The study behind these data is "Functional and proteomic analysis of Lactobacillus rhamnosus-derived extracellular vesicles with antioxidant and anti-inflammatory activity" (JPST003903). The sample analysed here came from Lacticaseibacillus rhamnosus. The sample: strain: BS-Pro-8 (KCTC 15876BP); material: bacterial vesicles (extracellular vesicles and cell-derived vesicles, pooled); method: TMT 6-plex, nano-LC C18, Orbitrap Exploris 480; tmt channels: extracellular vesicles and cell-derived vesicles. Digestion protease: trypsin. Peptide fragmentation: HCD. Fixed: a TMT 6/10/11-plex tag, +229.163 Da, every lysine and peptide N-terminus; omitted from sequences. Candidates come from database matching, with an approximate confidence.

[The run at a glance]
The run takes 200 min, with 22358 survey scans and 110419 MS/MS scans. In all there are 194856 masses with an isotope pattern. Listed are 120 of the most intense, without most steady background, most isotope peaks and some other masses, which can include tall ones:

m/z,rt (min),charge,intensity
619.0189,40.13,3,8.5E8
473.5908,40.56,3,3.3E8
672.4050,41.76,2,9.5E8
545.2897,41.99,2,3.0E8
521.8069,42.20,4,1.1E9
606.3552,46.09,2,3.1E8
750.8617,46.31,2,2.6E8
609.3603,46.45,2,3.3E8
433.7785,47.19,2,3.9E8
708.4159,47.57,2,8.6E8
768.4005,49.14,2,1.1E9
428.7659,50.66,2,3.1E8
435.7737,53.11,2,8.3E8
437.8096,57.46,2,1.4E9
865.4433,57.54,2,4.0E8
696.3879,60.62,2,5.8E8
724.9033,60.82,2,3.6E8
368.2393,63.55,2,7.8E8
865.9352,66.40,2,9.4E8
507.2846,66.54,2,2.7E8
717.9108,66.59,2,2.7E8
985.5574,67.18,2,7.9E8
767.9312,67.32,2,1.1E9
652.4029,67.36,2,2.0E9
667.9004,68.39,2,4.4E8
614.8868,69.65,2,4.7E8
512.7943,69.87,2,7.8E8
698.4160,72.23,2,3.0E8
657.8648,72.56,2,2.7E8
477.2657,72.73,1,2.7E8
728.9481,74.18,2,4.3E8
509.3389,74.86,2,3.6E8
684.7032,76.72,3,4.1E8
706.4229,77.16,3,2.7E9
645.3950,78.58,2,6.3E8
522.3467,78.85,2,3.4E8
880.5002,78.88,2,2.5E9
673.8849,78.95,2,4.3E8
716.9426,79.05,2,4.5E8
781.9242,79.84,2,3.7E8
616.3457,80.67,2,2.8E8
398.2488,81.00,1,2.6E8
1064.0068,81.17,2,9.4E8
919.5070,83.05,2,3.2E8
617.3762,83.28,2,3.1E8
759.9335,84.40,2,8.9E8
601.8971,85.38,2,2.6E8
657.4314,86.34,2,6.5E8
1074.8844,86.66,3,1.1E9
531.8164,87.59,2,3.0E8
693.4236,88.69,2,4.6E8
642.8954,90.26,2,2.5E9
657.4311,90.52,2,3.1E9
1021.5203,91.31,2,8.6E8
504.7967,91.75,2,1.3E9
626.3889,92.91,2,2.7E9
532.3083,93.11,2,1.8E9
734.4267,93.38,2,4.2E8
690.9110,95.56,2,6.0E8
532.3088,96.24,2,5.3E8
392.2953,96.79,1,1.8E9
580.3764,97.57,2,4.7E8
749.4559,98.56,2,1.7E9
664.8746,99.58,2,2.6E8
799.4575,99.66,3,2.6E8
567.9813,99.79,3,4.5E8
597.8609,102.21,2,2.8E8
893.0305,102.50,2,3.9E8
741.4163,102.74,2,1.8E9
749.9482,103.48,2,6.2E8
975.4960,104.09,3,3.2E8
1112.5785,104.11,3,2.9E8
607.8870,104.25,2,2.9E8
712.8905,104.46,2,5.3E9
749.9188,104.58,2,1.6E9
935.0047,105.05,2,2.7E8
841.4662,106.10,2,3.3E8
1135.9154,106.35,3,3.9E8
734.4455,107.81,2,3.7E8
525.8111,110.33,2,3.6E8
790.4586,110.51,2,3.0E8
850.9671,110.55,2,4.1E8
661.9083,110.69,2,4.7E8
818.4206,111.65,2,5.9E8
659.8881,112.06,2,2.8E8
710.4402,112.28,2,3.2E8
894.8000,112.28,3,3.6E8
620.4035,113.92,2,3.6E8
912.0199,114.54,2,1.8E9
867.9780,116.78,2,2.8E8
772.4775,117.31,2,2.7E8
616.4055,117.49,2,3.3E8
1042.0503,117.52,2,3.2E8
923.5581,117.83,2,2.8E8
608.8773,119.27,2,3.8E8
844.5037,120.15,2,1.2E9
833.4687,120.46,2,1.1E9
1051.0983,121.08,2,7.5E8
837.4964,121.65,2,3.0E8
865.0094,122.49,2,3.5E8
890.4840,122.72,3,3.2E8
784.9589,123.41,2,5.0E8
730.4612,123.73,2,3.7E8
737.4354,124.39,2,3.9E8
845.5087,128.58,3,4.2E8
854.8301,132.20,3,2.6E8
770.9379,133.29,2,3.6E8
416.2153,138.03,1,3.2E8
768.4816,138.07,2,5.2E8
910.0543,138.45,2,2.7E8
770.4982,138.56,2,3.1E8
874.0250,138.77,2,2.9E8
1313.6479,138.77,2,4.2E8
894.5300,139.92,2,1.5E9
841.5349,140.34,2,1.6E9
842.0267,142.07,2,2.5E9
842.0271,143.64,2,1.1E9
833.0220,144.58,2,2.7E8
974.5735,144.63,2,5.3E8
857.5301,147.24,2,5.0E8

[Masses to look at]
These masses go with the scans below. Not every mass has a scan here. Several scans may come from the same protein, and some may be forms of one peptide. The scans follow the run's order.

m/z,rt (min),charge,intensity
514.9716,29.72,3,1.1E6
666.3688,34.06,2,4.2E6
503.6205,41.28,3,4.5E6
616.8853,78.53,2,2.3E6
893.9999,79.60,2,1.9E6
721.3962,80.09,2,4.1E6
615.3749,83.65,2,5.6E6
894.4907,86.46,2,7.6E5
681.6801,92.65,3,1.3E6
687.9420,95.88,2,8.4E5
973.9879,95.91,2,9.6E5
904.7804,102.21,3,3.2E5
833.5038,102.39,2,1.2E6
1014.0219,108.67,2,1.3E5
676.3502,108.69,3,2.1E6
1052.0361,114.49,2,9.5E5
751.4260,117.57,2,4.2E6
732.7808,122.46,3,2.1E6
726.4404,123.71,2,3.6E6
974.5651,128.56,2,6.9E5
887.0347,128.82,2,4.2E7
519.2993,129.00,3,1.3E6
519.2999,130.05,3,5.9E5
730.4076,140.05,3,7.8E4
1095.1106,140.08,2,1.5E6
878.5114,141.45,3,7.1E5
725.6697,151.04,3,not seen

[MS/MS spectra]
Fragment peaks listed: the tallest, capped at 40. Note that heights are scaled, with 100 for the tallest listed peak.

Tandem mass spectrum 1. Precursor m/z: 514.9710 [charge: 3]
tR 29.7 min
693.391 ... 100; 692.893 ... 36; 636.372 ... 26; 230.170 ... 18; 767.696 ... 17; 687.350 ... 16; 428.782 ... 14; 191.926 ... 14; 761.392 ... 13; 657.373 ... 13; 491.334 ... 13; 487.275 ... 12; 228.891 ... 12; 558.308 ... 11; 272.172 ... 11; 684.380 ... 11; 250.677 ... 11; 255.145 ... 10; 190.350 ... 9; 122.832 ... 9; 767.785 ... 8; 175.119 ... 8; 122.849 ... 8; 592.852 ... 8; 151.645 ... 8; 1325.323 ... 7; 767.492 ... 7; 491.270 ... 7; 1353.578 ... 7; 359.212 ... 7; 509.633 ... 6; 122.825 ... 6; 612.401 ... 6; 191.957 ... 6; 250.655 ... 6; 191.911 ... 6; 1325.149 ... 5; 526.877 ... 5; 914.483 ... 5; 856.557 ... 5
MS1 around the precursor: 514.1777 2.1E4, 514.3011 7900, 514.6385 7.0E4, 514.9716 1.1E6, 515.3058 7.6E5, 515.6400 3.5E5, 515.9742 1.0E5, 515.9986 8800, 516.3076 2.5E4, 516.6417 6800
Proposed peptide: EQAEQVKPR
Est. probability: 0.99
Protein: Serine hydroxymethyltransferase (glyA, A0A171J9Q7)
Peak assignments:
175.119 y1
272.172 y2
856.557 y5
428.782 y5(2+)
592.852 y8(2+)
359.212 b1
487.275 b2
558.308 b3
687.350 b4
914.483 b6
636.372 b7(2+)
255.145 y2-NH3
612.401 y3-NH3
230.170 intact tag

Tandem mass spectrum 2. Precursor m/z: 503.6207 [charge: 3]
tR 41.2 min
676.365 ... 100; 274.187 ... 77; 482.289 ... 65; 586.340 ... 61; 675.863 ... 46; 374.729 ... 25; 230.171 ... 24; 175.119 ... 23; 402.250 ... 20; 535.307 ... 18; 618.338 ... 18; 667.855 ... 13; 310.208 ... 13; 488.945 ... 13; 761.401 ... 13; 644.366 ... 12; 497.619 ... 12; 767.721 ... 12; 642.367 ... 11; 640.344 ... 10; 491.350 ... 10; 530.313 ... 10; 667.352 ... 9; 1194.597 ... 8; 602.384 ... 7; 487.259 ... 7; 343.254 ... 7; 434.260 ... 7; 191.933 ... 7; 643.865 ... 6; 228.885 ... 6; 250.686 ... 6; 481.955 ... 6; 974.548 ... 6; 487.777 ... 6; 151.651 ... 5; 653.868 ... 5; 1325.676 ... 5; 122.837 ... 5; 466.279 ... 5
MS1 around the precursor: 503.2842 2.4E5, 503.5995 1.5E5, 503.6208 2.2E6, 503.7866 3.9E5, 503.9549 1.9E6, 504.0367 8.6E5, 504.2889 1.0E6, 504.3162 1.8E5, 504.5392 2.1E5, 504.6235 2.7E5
Proposed peptide: GFTPEESKR
Est. probability: 0.99
Protein: Serine hydroxymethyltransferase (glyA, A0A171J9Q7)
Peak assignments:
175.119 y1
310.208 y3(2+)
374.729 y4(2+)
974.548 y6
487.777 y6(2+)
434.260 b2
535.307 b3
761.401 b5
602.384 y3-NH3
497.619 prec-H2O(3+)
230.171 intact tag

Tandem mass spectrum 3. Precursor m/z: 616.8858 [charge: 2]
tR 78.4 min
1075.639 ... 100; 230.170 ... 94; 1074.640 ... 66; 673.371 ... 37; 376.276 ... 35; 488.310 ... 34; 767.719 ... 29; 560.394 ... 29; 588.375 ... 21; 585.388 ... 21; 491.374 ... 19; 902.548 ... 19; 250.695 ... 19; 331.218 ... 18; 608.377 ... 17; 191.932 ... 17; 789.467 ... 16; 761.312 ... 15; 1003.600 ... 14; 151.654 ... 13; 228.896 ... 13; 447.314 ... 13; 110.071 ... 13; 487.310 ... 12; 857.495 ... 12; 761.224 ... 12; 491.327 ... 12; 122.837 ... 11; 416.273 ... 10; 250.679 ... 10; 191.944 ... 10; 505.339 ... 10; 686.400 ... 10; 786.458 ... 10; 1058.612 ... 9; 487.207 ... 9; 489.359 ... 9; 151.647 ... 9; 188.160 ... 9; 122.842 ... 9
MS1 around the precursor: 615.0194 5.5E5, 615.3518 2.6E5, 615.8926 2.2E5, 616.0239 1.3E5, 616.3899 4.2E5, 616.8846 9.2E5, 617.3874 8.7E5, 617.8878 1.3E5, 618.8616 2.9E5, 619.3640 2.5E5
Proposed peptide: TLNDLAK
Est. probability: 0.98
Protein: Flavocytochrome c (E6L36_13075, A0A508YV78)
Peak assignments:
376.276 y1
447.314 y2
560.394 y3
789.467 y5
902.548 y6
331.218 b1
673.371 b4
786.458 b5
857.495 b6
608.377 prec-NH3(2+)
230.170 intact tag

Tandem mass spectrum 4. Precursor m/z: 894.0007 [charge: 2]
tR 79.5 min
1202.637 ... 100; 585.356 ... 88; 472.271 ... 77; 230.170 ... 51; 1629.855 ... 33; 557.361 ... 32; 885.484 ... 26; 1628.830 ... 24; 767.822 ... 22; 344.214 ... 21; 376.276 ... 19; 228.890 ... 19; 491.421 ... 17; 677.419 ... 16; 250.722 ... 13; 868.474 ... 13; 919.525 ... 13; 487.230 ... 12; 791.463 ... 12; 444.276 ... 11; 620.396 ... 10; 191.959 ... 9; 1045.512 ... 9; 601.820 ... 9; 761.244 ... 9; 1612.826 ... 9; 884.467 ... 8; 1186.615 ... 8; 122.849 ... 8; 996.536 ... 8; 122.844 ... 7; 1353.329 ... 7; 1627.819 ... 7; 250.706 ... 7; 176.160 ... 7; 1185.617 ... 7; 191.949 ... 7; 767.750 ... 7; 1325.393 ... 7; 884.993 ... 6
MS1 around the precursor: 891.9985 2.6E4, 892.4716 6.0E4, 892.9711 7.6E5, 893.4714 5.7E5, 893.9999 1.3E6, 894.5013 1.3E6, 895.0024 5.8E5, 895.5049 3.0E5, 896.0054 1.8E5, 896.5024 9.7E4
Proposed peptide: NQIPGEQNGPFK
Est. probability: 0.99
Protein: Serine hydroxymethyltransferase (glyA, A0A171J9Q7)
Peak assignments:
376.276 y1
620.396 y3
677.419 y4
791.463 y5
919.525 y6
1202.637 y9
601.820 y9(2+)
344.214 b1
472.271 b2
585.356 b3
868.474 b6
996.536 b7
1185.617 y9-NH3
444.276 a2
557.361 a3
884.993 prec-H2O(2+)
885.484 prec-NH3(2+)
230.170 intact tag
1186.615 y9-NH3 isotope

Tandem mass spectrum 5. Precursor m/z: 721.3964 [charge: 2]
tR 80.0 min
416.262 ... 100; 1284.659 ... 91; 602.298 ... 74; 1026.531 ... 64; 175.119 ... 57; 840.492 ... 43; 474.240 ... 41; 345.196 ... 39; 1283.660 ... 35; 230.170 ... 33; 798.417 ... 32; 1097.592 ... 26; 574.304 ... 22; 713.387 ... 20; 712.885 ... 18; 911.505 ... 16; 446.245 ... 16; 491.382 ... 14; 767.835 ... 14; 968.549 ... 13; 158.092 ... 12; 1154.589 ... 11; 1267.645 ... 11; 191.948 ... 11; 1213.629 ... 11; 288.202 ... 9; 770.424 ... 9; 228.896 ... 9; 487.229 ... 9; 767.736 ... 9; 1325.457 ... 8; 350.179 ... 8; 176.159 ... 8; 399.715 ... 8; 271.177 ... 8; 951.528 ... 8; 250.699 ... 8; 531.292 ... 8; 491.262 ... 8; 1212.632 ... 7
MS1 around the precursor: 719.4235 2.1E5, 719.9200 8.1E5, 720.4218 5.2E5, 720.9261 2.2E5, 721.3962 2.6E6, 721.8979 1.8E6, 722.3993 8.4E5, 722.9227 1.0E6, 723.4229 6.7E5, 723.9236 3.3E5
Proposed peptide: DEQPVLDQIR
Est. probability: 0.99
Protein: Serine hydroxymethyltransferase (glyA, A0A171J9Q7)
Peak assignments:
175.119 y1
288.202 y2
416.262 y3
531.292 y4
840.492 y7
968.549 y8
1097.592 y9
345.196 b1
474.240 b2
602.298 b3
798.417 b5
911.505 b6
1026.531 b7
1154.589 b8
158.092 y1-NH3
271.177 y2-NH3
951.528 y8-NH3
446.245 a2
574.304 a3
770.424 a5
712.885 prec-NH3(2+)
230.170 intact tag
713.387 prec-NH3(2+) isotope

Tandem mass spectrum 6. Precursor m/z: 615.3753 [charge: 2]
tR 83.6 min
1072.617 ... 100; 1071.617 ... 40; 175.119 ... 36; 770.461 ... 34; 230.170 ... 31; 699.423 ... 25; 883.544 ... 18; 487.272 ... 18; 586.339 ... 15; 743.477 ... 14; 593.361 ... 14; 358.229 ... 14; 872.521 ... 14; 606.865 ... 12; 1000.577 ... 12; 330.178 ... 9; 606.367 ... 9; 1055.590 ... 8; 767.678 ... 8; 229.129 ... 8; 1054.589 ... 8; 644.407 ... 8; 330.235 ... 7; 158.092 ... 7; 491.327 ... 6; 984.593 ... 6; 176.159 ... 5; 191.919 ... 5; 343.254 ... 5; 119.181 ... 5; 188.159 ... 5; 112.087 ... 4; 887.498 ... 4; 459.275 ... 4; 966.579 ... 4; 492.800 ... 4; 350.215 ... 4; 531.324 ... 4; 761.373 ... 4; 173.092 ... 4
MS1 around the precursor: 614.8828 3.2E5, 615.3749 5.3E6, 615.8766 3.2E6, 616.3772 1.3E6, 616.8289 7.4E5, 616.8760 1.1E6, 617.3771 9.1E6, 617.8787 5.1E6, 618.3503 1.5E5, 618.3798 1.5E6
Proposed peptide: QEVLALTAR
Est. probability: 0.99
Protein: Serine hydroxymethyltransferase (glyA, A0A171J9Q7)
Peak assignments:
175.119 y1
531.324 y5
644.407 y6
743.477 y7
872.521 y8
358.229 b1
487.272 b2
586.339 b3
699.423 b4
770.461 b5
883.544 b6
984.593 b7
158.092 y1-NH3
229.129 y2-NH3
330.178 y3-NH3
966.579 b7-H2O
330.235 a1
459.275 a2
606.367 prec-H2O(2+)
606.865 prec-NH3(2+)
173.092 int. TA
112.087 imm(R-NH3)
230.170 intact tag

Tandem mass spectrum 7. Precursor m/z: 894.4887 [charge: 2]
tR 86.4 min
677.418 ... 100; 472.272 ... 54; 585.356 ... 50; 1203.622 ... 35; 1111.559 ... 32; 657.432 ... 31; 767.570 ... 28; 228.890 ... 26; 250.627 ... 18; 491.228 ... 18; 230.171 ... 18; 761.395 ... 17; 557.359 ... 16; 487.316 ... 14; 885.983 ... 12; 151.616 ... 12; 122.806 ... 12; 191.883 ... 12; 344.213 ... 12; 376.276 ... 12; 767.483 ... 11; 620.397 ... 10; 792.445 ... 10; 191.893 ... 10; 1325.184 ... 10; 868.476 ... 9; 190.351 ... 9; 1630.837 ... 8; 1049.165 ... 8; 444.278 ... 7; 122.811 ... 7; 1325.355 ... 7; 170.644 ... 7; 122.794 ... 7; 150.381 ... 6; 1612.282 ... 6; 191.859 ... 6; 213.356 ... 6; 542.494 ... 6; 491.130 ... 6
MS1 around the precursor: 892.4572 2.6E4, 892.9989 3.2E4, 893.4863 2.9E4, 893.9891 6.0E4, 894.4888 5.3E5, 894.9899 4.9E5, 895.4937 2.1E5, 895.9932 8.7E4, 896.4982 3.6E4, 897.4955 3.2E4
Against scan 4, this peptide measures about 0.98 Da heavier. Recurring here: that scan's b1, b2, b3, b6, y1, y3 and y4. Shifted by that mass: scan 4's y5 to 792.445, y9 to 1203.622.
Proposed peptide: NQIPGEQN(deam)GPFK
Est. probability: 0.99
Protein: Serine hydroxymethyltransferase (glyA, A0A171J9Q7)
Peak assignments:
376.276 y1
620.397 y3
677.418 y4
792.445 y5
1203.622 y9
344.213 b1
472.272 b2
585.356 b3
868.476 b6
1111.559 b8
444.278 a2
557.359 a3
885.983 prec-NH3(2+)
230.171 intact tag

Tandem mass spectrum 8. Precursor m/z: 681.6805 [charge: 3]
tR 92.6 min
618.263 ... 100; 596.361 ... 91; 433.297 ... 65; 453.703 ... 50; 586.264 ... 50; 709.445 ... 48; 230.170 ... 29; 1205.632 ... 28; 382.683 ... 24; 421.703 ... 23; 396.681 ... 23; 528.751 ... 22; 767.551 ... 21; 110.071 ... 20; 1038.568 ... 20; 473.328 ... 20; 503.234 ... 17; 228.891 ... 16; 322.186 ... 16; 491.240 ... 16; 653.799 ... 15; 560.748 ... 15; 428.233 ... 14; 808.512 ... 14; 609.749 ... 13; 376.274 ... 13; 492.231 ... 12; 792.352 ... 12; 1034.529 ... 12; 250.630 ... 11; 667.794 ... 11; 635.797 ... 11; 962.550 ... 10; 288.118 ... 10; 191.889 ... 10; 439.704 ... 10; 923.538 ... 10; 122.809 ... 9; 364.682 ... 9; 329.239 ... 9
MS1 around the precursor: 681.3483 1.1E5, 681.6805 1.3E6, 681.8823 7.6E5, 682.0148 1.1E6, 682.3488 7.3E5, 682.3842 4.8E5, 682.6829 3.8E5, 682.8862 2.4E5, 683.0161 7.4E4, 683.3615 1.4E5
Proposed peptide: M(ox)DYHNVDDVLYGK
Est. probability: 0.99
Protein: Phosphoribosylformylglycinamidine synthase subunit PurS (purS, A0A0E3CSI4)
Peak assignments:
376.274 y1
433.297 y2
596.361 y3
709.445 y4
808.512 y5
923.538 y6
1038.568 y7
492.231 b2
792.352 b4
396.681 b4(2+)
453.703 b5(2+)
503.234 b6(2+)
560.748 b7(2+)
618.263 b8(2+)
667.794 b9(2+)
428.233 b2-CH4SO
609.749 b8-NH3(2+)
110.071 imm(H)
230.170 intact tag

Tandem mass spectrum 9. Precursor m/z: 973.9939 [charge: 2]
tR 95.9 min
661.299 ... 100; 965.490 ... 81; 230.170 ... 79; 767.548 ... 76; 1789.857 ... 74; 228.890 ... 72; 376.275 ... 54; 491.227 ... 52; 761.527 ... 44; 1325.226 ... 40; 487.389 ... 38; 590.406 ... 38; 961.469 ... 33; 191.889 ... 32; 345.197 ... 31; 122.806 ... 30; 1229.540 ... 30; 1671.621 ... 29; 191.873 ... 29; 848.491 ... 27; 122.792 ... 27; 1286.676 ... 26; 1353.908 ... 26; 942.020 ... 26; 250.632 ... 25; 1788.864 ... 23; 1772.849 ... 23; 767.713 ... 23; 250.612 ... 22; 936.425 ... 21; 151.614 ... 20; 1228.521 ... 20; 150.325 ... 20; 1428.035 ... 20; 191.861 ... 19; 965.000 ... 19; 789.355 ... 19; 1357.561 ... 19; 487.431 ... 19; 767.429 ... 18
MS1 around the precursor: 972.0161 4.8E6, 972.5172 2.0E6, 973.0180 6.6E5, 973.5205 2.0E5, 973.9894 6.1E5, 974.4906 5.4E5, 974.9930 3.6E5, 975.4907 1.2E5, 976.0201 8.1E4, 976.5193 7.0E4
Proposed peptide: DSNDQFYEETLK
Est. probability: 0.99
Protein: Flavocytochrome c (E6L36_13075, A0A508YV78)
Peak assignments:
376.275 y1
590.406 y3
848.491 y5
1286.676 y8
345.197 b1
661.299 b4
789.355 b5
936.425 b6
1228.521 b8
1357.561 b9
230.170 intact tag

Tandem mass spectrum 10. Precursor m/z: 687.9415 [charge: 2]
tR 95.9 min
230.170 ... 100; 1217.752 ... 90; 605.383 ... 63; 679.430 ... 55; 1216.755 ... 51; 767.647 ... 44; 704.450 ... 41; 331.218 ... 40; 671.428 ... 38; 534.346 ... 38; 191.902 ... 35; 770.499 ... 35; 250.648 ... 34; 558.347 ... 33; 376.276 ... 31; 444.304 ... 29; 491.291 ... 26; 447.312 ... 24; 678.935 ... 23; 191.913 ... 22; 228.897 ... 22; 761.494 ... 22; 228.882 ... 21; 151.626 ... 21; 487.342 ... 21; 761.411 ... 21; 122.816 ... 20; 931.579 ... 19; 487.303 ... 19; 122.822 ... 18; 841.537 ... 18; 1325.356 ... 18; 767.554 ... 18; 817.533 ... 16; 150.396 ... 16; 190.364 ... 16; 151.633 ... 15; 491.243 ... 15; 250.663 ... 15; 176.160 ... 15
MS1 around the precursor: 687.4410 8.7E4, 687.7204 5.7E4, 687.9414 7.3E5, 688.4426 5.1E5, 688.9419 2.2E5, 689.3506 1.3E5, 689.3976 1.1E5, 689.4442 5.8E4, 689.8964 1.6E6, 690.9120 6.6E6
Proposed peptide: TLNLVASAK
Est. probability: 0.99
Protein: ABC transporter ATP-binding protein (E6L36_12210, A0AB74IES2)
Peak assignments:
376.276 y1
447.312 y2
534.346 y3
605.383 y4
704.450 y5
817.533 y6
931.579 y7
331.218 b1
444.304 b2
558.347 b3
671.428 b4
770.499 b5
841.537 b6
678.935 prec-H2O(2+)
679.430 prec-NH3(2+)
230.170 intact tag

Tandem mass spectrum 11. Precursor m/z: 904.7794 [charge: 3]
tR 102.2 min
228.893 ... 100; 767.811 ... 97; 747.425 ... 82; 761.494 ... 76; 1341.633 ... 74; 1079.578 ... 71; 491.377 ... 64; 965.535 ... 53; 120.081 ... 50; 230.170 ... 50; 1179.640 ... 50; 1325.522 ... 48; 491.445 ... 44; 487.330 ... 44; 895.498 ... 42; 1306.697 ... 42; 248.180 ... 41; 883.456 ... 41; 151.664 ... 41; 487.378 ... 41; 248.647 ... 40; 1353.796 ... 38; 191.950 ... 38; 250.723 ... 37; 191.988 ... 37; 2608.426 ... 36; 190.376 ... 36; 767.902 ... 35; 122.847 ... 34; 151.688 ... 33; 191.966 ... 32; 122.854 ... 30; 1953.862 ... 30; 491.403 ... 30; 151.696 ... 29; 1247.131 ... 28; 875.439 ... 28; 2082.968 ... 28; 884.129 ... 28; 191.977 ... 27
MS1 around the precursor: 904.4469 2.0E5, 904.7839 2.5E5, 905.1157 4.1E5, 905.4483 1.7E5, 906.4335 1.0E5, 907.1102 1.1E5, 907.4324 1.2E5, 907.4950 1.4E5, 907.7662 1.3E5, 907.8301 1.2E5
Proposed peptide: LFGAEFANVQPHSGSQANM(ox)AAYR with an M+1 precursor
Est. probability: 0.35
Protein: Serine hydroxymethyltransferase (glyA, A0A171J9Q7), if the peptide is right
Peak assignments:
747.425 b5
965.535 b7
1079.578 b8
1306.697 b10
1341.633 y13-CH4SO
120.081 imm(F)
230.170 intact tag

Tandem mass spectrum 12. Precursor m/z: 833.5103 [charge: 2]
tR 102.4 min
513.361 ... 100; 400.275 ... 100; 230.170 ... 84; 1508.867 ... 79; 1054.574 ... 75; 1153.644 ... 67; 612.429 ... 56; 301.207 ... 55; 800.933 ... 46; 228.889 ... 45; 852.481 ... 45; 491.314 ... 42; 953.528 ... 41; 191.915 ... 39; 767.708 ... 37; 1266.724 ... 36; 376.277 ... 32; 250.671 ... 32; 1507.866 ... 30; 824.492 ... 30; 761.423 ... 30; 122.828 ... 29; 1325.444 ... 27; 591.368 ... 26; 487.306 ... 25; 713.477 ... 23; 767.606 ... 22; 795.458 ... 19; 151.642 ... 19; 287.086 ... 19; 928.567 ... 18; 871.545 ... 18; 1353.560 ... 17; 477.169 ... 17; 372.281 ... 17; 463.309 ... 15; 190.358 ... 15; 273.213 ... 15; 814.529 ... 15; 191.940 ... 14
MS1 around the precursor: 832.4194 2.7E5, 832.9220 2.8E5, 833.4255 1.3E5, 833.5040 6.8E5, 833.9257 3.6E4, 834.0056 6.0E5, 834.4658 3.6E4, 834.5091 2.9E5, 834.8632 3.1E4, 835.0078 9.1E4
Proposed peptide: AVIVTTGGFGASK
Est. probability: 0.90
Protein: Flavocytochrome c (E6L36_13075, A0A508YV78)
Peak assignments:
376.277 y1
463.309 y2
591.368 y4
795.458 y6
852.481 y7
953.528 y8
1054.574 y9
1153.644 y10
1266.724 y11
301.207 b1
400.275 b2
513.361 b3
612.429 b4
713.477 b5
814.529 b6
871.545 b7
928.567 b8
273.213 a1
372.281 a2
824.492 prec-H2O(2+)
230.170 intact tag

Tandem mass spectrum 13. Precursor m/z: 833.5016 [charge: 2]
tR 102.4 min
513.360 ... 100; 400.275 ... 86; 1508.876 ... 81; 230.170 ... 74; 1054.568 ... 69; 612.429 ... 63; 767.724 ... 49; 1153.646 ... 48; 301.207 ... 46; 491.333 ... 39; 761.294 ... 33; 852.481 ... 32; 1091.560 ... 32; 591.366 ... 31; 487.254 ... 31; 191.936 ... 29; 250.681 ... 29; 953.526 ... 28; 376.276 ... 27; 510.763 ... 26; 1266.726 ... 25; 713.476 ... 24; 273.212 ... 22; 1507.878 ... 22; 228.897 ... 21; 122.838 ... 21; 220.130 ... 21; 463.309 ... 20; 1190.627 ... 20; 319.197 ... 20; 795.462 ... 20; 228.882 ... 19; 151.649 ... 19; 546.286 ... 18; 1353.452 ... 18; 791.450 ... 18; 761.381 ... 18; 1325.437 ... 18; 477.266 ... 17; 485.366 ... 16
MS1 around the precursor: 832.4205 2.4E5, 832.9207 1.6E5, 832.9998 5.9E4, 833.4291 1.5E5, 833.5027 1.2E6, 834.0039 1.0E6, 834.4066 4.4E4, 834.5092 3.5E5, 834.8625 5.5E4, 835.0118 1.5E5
Same precursor as scan 12 and at about the same time. Recurring here: that scan's y2, y4, y6, y7, y8, y9, y10 and y11.
Proposed peptide: AVIVTTGGFGASK
Est. probability: 0.99
Protein: Flavocytochrome c (E6L36_13075, A0A508YV78)
Peak assignments:
376.276 y1
463.309 y2
591.366 y4
795.462 y6
852.481 y7
953.526 y8
477.266 y8(2+)
1054.568 y9
1153.646 y10
1266.726 y11
301.207 b1
400.275 b2
513.360 b3
612.429 b4
713.476 b5
273.212 a1
485.366 a3
230.170 intact tag

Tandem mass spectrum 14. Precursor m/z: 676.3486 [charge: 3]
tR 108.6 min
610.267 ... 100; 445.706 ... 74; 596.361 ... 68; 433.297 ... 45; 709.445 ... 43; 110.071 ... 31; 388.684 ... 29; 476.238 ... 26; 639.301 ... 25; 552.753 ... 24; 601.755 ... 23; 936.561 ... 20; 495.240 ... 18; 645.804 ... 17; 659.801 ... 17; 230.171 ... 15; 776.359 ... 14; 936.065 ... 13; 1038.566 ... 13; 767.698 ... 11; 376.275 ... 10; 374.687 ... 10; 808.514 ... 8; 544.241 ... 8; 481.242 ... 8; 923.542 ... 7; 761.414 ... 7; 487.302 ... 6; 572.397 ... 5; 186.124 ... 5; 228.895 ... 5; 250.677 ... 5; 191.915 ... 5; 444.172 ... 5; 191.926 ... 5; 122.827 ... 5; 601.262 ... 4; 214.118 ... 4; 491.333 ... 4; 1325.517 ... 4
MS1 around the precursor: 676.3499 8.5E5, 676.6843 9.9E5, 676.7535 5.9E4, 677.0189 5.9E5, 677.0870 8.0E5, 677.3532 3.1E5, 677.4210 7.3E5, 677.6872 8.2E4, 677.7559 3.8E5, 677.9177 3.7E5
Against scan 8, the neutral mass is about 16.00 Da lighter. The peaks in common include that scan's y1, y2, y3, y4, y5, y6 and y7. Shifted by that mass, divided by the ion's charge: that scan's b2 to 476.238, b4 to 776.359, b4(2+) to 388.684, b5(2+) to 445.706, b6(2+) to 495.240.
Proposed peptide: MDYHNVDDVLYGK
Est. probability: 0.99
Protein: Phosphoribosylformylglycinamidine synthase subunit PurS (purS, A0A0E3CSI4)
Peak assignments:
376.275 y1
433.297 y2
596.361 y3
709.445 y4
808.514 y5
923.542 y6
1038.566 y7
476.238 b2
639.301 b3
776.359 b4
388.684 b4(2+)
445.706 b5(2+)
495.240 b6(2+)
552.753 b7(2+)
610.267 b8(2+)
659.801 b9(2+)
544.241 b7-NH3(2+)
601.262 b8-H2O(2+)
601.755 b8-NH3(2+)
186.124 int. NV-CO
214.118 int. NV
444.172 int. NVDD
110.071 imm(H)
230.171 intact tag

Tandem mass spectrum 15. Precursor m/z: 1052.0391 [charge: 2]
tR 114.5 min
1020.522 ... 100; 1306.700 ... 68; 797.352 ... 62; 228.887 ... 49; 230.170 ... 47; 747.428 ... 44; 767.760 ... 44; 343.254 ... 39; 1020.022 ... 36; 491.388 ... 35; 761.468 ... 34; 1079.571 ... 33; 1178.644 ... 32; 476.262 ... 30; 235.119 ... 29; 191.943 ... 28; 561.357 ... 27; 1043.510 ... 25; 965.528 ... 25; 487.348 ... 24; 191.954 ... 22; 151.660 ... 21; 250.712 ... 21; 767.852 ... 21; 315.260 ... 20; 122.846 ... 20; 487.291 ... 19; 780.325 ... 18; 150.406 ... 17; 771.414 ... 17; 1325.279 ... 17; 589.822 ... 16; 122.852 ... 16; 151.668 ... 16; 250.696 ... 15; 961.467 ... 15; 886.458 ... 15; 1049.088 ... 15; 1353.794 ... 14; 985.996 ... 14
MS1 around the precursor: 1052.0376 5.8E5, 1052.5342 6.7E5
Proposed peptide: LFGAEFANVQPHSGSQAN
Est. probability: 0.80
Protein: Serine hydroxymethyltransferase (glyA, A0A171J9Q7), if the peptide is right
Peak assignments:
797.352 y8
343.254 b1
747.428 b5
965.528 b7
1079.571 b8
1178.644 b9
1306.700 b10
886.458 b15(2+)
985.996 b17(2+)
780.325 y8-NH3
315.260 a1
1043.510 prec-NH3(2+)
230.170 intact tag

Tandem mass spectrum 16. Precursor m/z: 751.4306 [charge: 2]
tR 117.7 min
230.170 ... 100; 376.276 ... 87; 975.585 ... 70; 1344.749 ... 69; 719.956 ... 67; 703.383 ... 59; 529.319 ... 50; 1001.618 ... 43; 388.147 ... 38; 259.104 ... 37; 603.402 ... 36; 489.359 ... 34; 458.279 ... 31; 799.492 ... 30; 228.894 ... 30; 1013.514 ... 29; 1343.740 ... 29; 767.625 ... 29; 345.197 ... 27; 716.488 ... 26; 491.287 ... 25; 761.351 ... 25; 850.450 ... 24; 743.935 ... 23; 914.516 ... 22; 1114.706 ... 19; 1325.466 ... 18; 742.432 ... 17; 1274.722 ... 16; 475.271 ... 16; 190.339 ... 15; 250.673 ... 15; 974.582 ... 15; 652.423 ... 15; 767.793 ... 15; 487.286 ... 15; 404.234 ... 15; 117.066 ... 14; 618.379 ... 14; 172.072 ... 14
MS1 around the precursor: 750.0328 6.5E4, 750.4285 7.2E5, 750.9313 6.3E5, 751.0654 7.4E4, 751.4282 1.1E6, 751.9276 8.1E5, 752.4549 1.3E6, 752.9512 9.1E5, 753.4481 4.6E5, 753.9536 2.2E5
Proposed peptide: SSAIDFYIK
Est. probability: 0.90
Protein: Flavocytochrome c (E6L36_13075, A0A508YV78)
Peak assignments:
376.276 y1
489.359 y2
652.423 y3
799.492 y4
914.516 y5
404.234 b2
475.271 b3
703.383 b5
850.450 b6
1013.514 b7
742.432 prec-H2O(2+)
230.170 intact tag

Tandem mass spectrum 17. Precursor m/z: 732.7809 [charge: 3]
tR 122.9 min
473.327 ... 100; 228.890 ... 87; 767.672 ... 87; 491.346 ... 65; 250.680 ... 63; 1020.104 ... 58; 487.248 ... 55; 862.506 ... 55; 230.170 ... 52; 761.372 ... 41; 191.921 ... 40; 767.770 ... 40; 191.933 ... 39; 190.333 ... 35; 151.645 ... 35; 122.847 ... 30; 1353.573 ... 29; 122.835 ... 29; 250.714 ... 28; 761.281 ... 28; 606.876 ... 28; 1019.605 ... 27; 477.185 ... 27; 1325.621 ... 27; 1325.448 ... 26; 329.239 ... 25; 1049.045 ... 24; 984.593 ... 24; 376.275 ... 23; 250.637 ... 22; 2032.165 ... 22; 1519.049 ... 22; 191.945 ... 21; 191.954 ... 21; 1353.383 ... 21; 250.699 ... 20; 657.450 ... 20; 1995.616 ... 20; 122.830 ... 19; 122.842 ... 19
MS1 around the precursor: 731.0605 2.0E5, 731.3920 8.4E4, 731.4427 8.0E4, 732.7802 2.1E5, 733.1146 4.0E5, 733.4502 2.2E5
Proposed peptide: VYVTYKPSVLDPK
Est. probability: 0.55
Protein: Phosphoribosylformylglycinamidine synthase subunit PurS (purS, A0A0E3CSI4), if the peptide is right
Peak assignments:
376.275 y1
473.327 y2
984.593 y7
329.239 b1
606.876 b6(2+)
862.506 b11(2+)
230.170 intact tag

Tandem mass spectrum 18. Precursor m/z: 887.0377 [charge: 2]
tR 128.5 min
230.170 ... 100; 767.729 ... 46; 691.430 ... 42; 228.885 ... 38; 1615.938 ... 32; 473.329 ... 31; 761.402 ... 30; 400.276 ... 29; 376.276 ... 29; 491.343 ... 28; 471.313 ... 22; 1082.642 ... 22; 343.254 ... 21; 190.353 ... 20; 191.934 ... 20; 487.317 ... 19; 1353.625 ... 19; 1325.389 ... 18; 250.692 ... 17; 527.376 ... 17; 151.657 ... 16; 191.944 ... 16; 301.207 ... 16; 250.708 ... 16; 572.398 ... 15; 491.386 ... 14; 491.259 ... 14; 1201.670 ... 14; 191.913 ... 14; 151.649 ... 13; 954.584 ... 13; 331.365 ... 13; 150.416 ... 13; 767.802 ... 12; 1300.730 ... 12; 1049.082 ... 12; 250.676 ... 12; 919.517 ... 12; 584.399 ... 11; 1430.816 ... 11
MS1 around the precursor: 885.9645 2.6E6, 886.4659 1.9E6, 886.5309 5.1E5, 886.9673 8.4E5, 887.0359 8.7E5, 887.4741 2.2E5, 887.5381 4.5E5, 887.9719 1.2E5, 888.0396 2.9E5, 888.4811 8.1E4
Proposed peptide: AVALGEALQPAFK
Est. probability: 0.99
Protein: Serine hydroxymethyltransferase (glyA, A0A171J9Q7)
Peak assignments:
376.276 y1
691.430 y4
301.207 b1
400.276 b2
471.313 b3
584.399 b4
954.584 b8
1082.642 b9
230.170 intact tag

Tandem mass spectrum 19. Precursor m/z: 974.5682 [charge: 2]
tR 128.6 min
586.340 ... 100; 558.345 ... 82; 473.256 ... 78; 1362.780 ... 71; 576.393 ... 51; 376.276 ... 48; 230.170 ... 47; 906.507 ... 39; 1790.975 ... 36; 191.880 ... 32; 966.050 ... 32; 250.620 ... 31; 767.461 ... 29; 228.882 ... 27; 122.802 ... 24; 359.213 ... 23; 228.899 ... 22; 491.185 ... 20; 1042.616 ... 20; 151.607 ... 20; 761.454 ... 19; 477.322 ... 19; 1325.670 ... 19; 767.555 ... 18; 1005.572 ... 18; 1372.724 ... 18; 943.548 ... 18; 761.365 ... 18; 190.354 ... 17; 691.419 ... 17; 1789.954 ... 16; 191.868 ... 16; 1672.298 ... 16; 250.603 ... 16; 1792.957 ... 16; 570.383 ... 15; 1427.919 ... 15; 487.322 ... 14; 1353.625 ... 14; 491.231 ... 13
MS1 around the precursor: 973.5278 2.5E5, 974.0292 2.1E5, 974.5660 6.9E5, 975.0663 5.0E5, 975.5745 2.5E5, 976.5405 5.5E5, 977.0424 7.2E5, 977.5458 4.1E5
Proposed peptide: ENIPLFVNTDVTK
Est. probability: 0.99
Protein: Flavocytochrome c (E6L36_13075, A0A508YV78)
Peak assignments:
376.276 y1
477.322 y2
576.393 y3
691.419 y4
906.507 y6
1005.572 y7
1362.780 y10
359.213 b1
473.256 b2
586.340 b3
943.548 b6
1042.616 b7
1372.724 b10
558.345 a3
966.050 prec-NH3(2+)
230.170 intact tag

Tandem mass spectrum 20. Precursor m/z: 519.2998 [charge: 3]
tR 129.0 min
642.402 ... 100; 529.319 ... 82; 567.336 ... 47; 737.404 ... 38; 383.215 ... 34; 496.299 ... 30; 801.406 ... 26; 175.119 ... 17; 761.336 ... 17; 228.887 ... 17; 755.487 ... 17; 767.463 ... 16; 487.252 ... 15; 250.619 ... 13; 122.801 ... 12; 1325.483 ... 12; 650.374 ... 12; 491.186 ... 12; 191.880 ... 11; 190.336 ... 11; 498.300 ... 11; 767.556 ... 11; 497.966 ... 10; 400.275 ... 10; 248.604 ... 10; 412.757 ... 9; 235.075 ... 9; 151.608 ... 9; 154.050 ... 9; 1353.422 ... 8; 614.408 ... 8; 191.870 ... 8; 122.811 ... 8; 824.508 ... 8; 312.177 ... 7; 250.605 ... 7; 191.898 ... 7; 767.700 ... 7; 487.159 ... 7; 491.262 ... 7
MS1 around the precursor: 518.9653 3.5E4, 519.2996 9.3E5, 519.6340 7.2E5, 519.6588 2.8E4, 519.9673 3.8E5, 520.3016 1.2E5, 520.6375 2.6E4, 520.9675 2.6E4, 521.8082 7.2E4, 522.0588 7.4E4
Proposed peptide: VAELISM(ox)AIAHR
Est. probability: 0.99
Protein: Serine hydroxymethyltransferase (glyA, A0A171J9Q7)
Peak assignments:
175.119 y1
312.177 y2
383.215 y3
496.299 y4
567.336 y5
801.406 y7
400.275 b2
529.319 b3
642.402 b4
755.487 b5
650.374 y6-CH4SO
737.404 y7-CH4SO
824.508 b6-H2O
614.408 a4
497.966 prec-CH4SO(3+)
235.075 int. SM(ox)
498.300 prec-CH4SO(3+) isotope

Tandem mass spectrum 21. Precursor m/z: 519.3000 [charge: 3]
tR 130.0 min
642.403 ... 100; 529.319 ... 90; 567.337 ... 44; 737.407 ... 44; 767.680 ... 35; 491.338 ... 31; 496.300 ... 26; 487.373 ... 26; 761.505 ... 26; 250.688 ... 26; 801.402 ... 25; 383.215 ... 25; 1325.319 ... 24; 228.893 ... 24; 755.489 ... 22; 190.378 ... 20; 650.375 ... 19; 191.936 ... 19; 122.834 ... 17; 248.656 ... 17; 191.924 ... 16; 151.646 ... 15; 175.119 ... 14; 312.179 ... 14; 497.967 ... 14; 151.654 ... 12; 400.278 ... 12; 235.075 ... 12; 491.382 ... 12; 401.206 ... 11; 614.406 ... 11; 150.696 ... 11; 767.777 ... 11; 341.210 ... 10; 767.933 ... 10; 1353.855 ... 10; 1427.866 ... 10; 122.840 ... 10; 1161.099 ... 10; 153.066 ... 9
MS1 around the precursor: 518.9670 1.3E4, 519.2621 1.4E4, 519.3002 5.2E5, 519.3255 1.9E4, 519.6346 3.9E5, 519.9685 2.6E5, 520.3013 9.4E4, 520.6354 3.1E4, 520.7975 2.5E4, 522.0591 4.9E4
Same precursor as scan 20. The peaks in common include that scan's b4, b5, y1, y2, y3, y4, y5 and y7.
Proposed peptide: VAELISM(ox)AIAHR
Est. probability: 0.99
Protein: Serine hydroxymethyltransferase (glyA, A0A171J9Q7)
Peak assignments:
175.119 y1
312.179 y2
383.215 y3
496.300 y4
248.656 y4(2+)
567.337 y5
801.402 y7
401.206 y7(2+)
400.278 b2
529.319 b3
642.403 b4
755.489 b5
650.375 y6-CH4SO
737.407 y7-CH4SO
614.406 a4
497.967 prec-CH4SO(3+)
235.075 int. SM(ox)

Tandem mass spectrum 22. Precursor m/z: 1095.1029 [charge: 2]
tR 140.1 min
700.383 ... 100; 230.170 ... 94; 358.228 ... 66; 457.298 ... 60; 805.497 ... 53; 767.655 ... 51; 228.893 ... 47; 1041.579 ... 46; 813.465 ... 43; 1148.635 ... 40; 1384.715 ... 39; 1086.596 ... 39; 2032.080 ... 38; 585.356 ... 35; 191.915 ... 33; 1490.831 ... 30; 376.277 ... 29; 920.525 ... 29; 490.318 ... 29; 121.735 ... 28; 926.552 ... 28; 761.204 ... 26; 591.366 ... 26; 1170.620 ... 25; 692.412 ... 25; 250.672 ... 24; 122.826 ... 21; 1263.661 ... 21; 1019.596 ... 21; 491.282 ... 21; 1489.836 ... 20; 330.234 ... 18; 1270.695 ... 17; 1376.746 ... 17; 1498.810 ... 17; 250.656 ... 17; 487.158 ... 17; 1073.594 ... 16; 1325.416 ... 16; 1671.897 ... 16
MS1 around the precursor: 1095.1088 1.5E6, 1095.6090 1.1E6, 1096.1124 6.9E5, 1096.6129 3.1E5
Proposed peptide: QVQDLLDEVDITTNK
Est. probability: 0.99
Protein: Serine hydroxymethyltransferase (glyA, A0A171J9Q7)
Peak assignments:
376.277 y1
490.318 y2
591.366 y3
692.412 y4
805.497 y5
920.525 y6
1019.596 y7
1148.635 y8
1263.661 y9
1376.746 y10
1489.836 y11
358.228 b1
457.298 b2
585.356 b3
700.383 b4
813.465 b5
926.552 b6
1041.579 b7
1170.620 b8
1384.715 b10
330.234 a1
1086.596 prec-NH3(2+)
230.170 intact tag
1490.831 y11 isotope

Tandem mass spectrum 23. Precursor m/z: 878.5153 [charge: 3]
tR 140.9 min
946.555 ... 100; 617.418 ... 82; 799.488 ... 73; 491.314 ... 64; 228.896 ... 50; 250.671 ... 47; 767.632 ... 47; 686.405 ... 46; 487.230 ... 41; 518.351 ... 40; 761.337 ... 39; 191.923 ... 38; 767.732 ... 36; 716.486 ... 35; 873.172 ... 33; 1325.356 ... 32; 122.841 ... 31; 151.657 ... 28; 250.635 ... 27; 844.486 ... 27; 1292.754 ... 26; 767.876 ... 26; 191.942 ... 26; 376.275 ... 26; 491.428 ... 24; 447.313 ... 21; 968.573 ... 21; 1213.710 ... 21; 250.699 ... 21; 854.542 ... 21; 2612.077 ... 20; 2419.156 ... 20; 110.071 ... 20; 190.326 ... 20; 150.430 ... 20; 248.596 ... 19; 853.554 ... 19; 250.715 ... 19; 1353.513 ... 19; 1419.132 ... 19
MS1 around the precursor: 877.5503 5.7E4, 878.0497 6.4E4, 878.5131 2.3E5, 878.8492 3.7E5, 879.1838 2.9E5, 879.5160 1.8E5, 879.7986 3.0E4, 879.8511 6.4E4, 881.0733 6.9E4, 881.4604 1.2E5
Proposed peptide: AINSALFPGIQGGPLDHVVAAK
Est. probability: 0.99
Protein: Serine hydroxymethyltransferase (glyA, A0A171J9Q7)
Peak assignments:
376.275 y1
447.313 y2
518.351 y3
617.418 y4
716.486 y5
968.573 y7
1292.754 y11
844.486 y15(2+)
686.405 b5
799.488 b6
946.555 b7
1213.710 b10
110.071 imm(H)

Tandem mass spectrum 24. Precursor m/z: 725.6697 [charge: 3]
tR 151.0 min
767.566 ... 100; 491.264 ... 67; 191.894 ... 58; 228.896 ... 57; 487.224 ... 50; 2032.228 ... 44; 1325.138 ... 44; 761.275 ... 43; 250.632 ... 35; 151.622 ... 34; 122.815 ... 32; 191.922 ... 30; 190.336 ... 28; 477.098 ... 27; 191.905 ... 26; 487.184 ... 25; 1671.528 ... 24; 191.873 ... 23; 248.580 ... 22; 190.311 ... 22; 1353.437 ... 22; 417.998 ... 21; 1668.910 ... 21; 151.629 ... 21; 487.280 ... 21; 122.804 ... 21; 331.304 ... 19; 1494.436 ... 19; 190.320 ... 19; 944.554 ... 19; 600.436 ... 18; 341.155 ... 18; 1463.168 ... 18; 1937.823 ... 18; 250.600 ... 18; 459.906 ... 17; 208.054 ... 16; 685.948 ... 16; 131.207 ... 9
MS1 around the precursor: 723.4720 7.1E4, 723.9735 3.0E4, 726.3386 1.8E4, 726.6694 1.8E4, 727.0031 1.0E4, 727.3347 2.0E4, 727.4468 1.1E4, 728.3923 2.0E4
Proposed peptide: unidentified

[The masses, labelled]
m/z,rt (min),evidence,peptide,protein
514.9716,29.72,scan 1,EQAEQVKPR,glyA
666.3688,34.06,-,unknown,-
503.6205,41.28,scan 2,GFTPEESKR,glyA
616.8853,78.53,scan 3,TLNDLAK,Flavocytochrome c (A0A508YV78)
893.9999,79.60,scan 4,NQIPGEQNGPFK,glyA
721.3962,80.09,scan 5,DEQPVLDQIR,glyA
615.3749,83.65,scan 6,QEVLALTAR,glyA
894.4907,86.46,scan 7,NQIPGEQN(deam)GPFK,glyA
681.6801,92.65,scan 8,M(ox)DYHNVDDVLYGK,purS
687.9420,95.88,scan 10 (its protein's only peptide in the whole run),TLNLVASAK,ABC transporter ATP-binding protein (A0AB74IES2) (rests on one peptide)
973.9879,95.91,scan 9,DSNDQFYEETLK,Flavocytochrome c (A0A508YV78)
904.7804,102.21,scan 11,LFGAEFANVQPHSGSQANM(ox)AAYR with an M+1 precursor (only a guess),"glyA, if the peptide is right"
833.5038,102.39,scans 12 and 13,AVIVTTGGFGASK,Flavocytochrome c (A0A508YV78)
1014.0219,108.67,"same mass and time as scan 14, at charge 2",MDYHNVDDVLYGK,purS
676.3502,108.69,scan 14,MDYHNVDDVLYGK,purS
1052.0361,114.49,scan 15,LFGAEFANVQPHSGSQAN (uncertain),"glyA, if the peptide is right"
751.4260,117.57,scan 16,SSAIDFYIK,Flavocytochrome c (A0A508YV78)
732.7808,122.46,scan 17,VYVTYKPSVLDPK (uncertain),"purS, if the peptide is right"
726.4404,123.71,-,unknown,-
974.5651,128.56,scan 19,ENIPLFVNTDVTK,Flavocytochrome c (A0A508YV78)
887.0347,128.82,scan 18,AVALGEALQPAFK,glyA
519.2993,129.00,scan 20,VAELISM(ox)AIAHR,glyA
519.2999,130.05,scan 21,VAELISM(ox)AIAHR,glyA
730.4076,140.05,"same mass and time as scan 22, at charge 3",QVQDLLDEVDITTNK,glyA
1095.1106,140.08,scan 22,QVQDLLDEVDITTNK,glyA
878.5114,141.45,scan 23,AINSALFPGIQGGPLDHVVAAK,glyA
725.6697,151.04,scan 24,unknown,-

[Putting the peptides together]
- Scans 1, 2, 4, 5, 6, 7, 18, 20, 21, 22 and 23: 9 peptides of Serine hydroxymethyltransferase (glyA, A0A171J9Q7). These scans cover residues 156-164, 244-278, 326-352 and 367-406 of its 410 residues. Scans 11 and 15 may belong here too.
- Scans 3, 9, 12, 13, 16 and 19: 5 peptides of Flavocytochrome c (E6L36_13075, A0A508YV78). These scans cover residues 123-134, 204-216, 243-255, 364-372 and 381-387 of its 507 residues.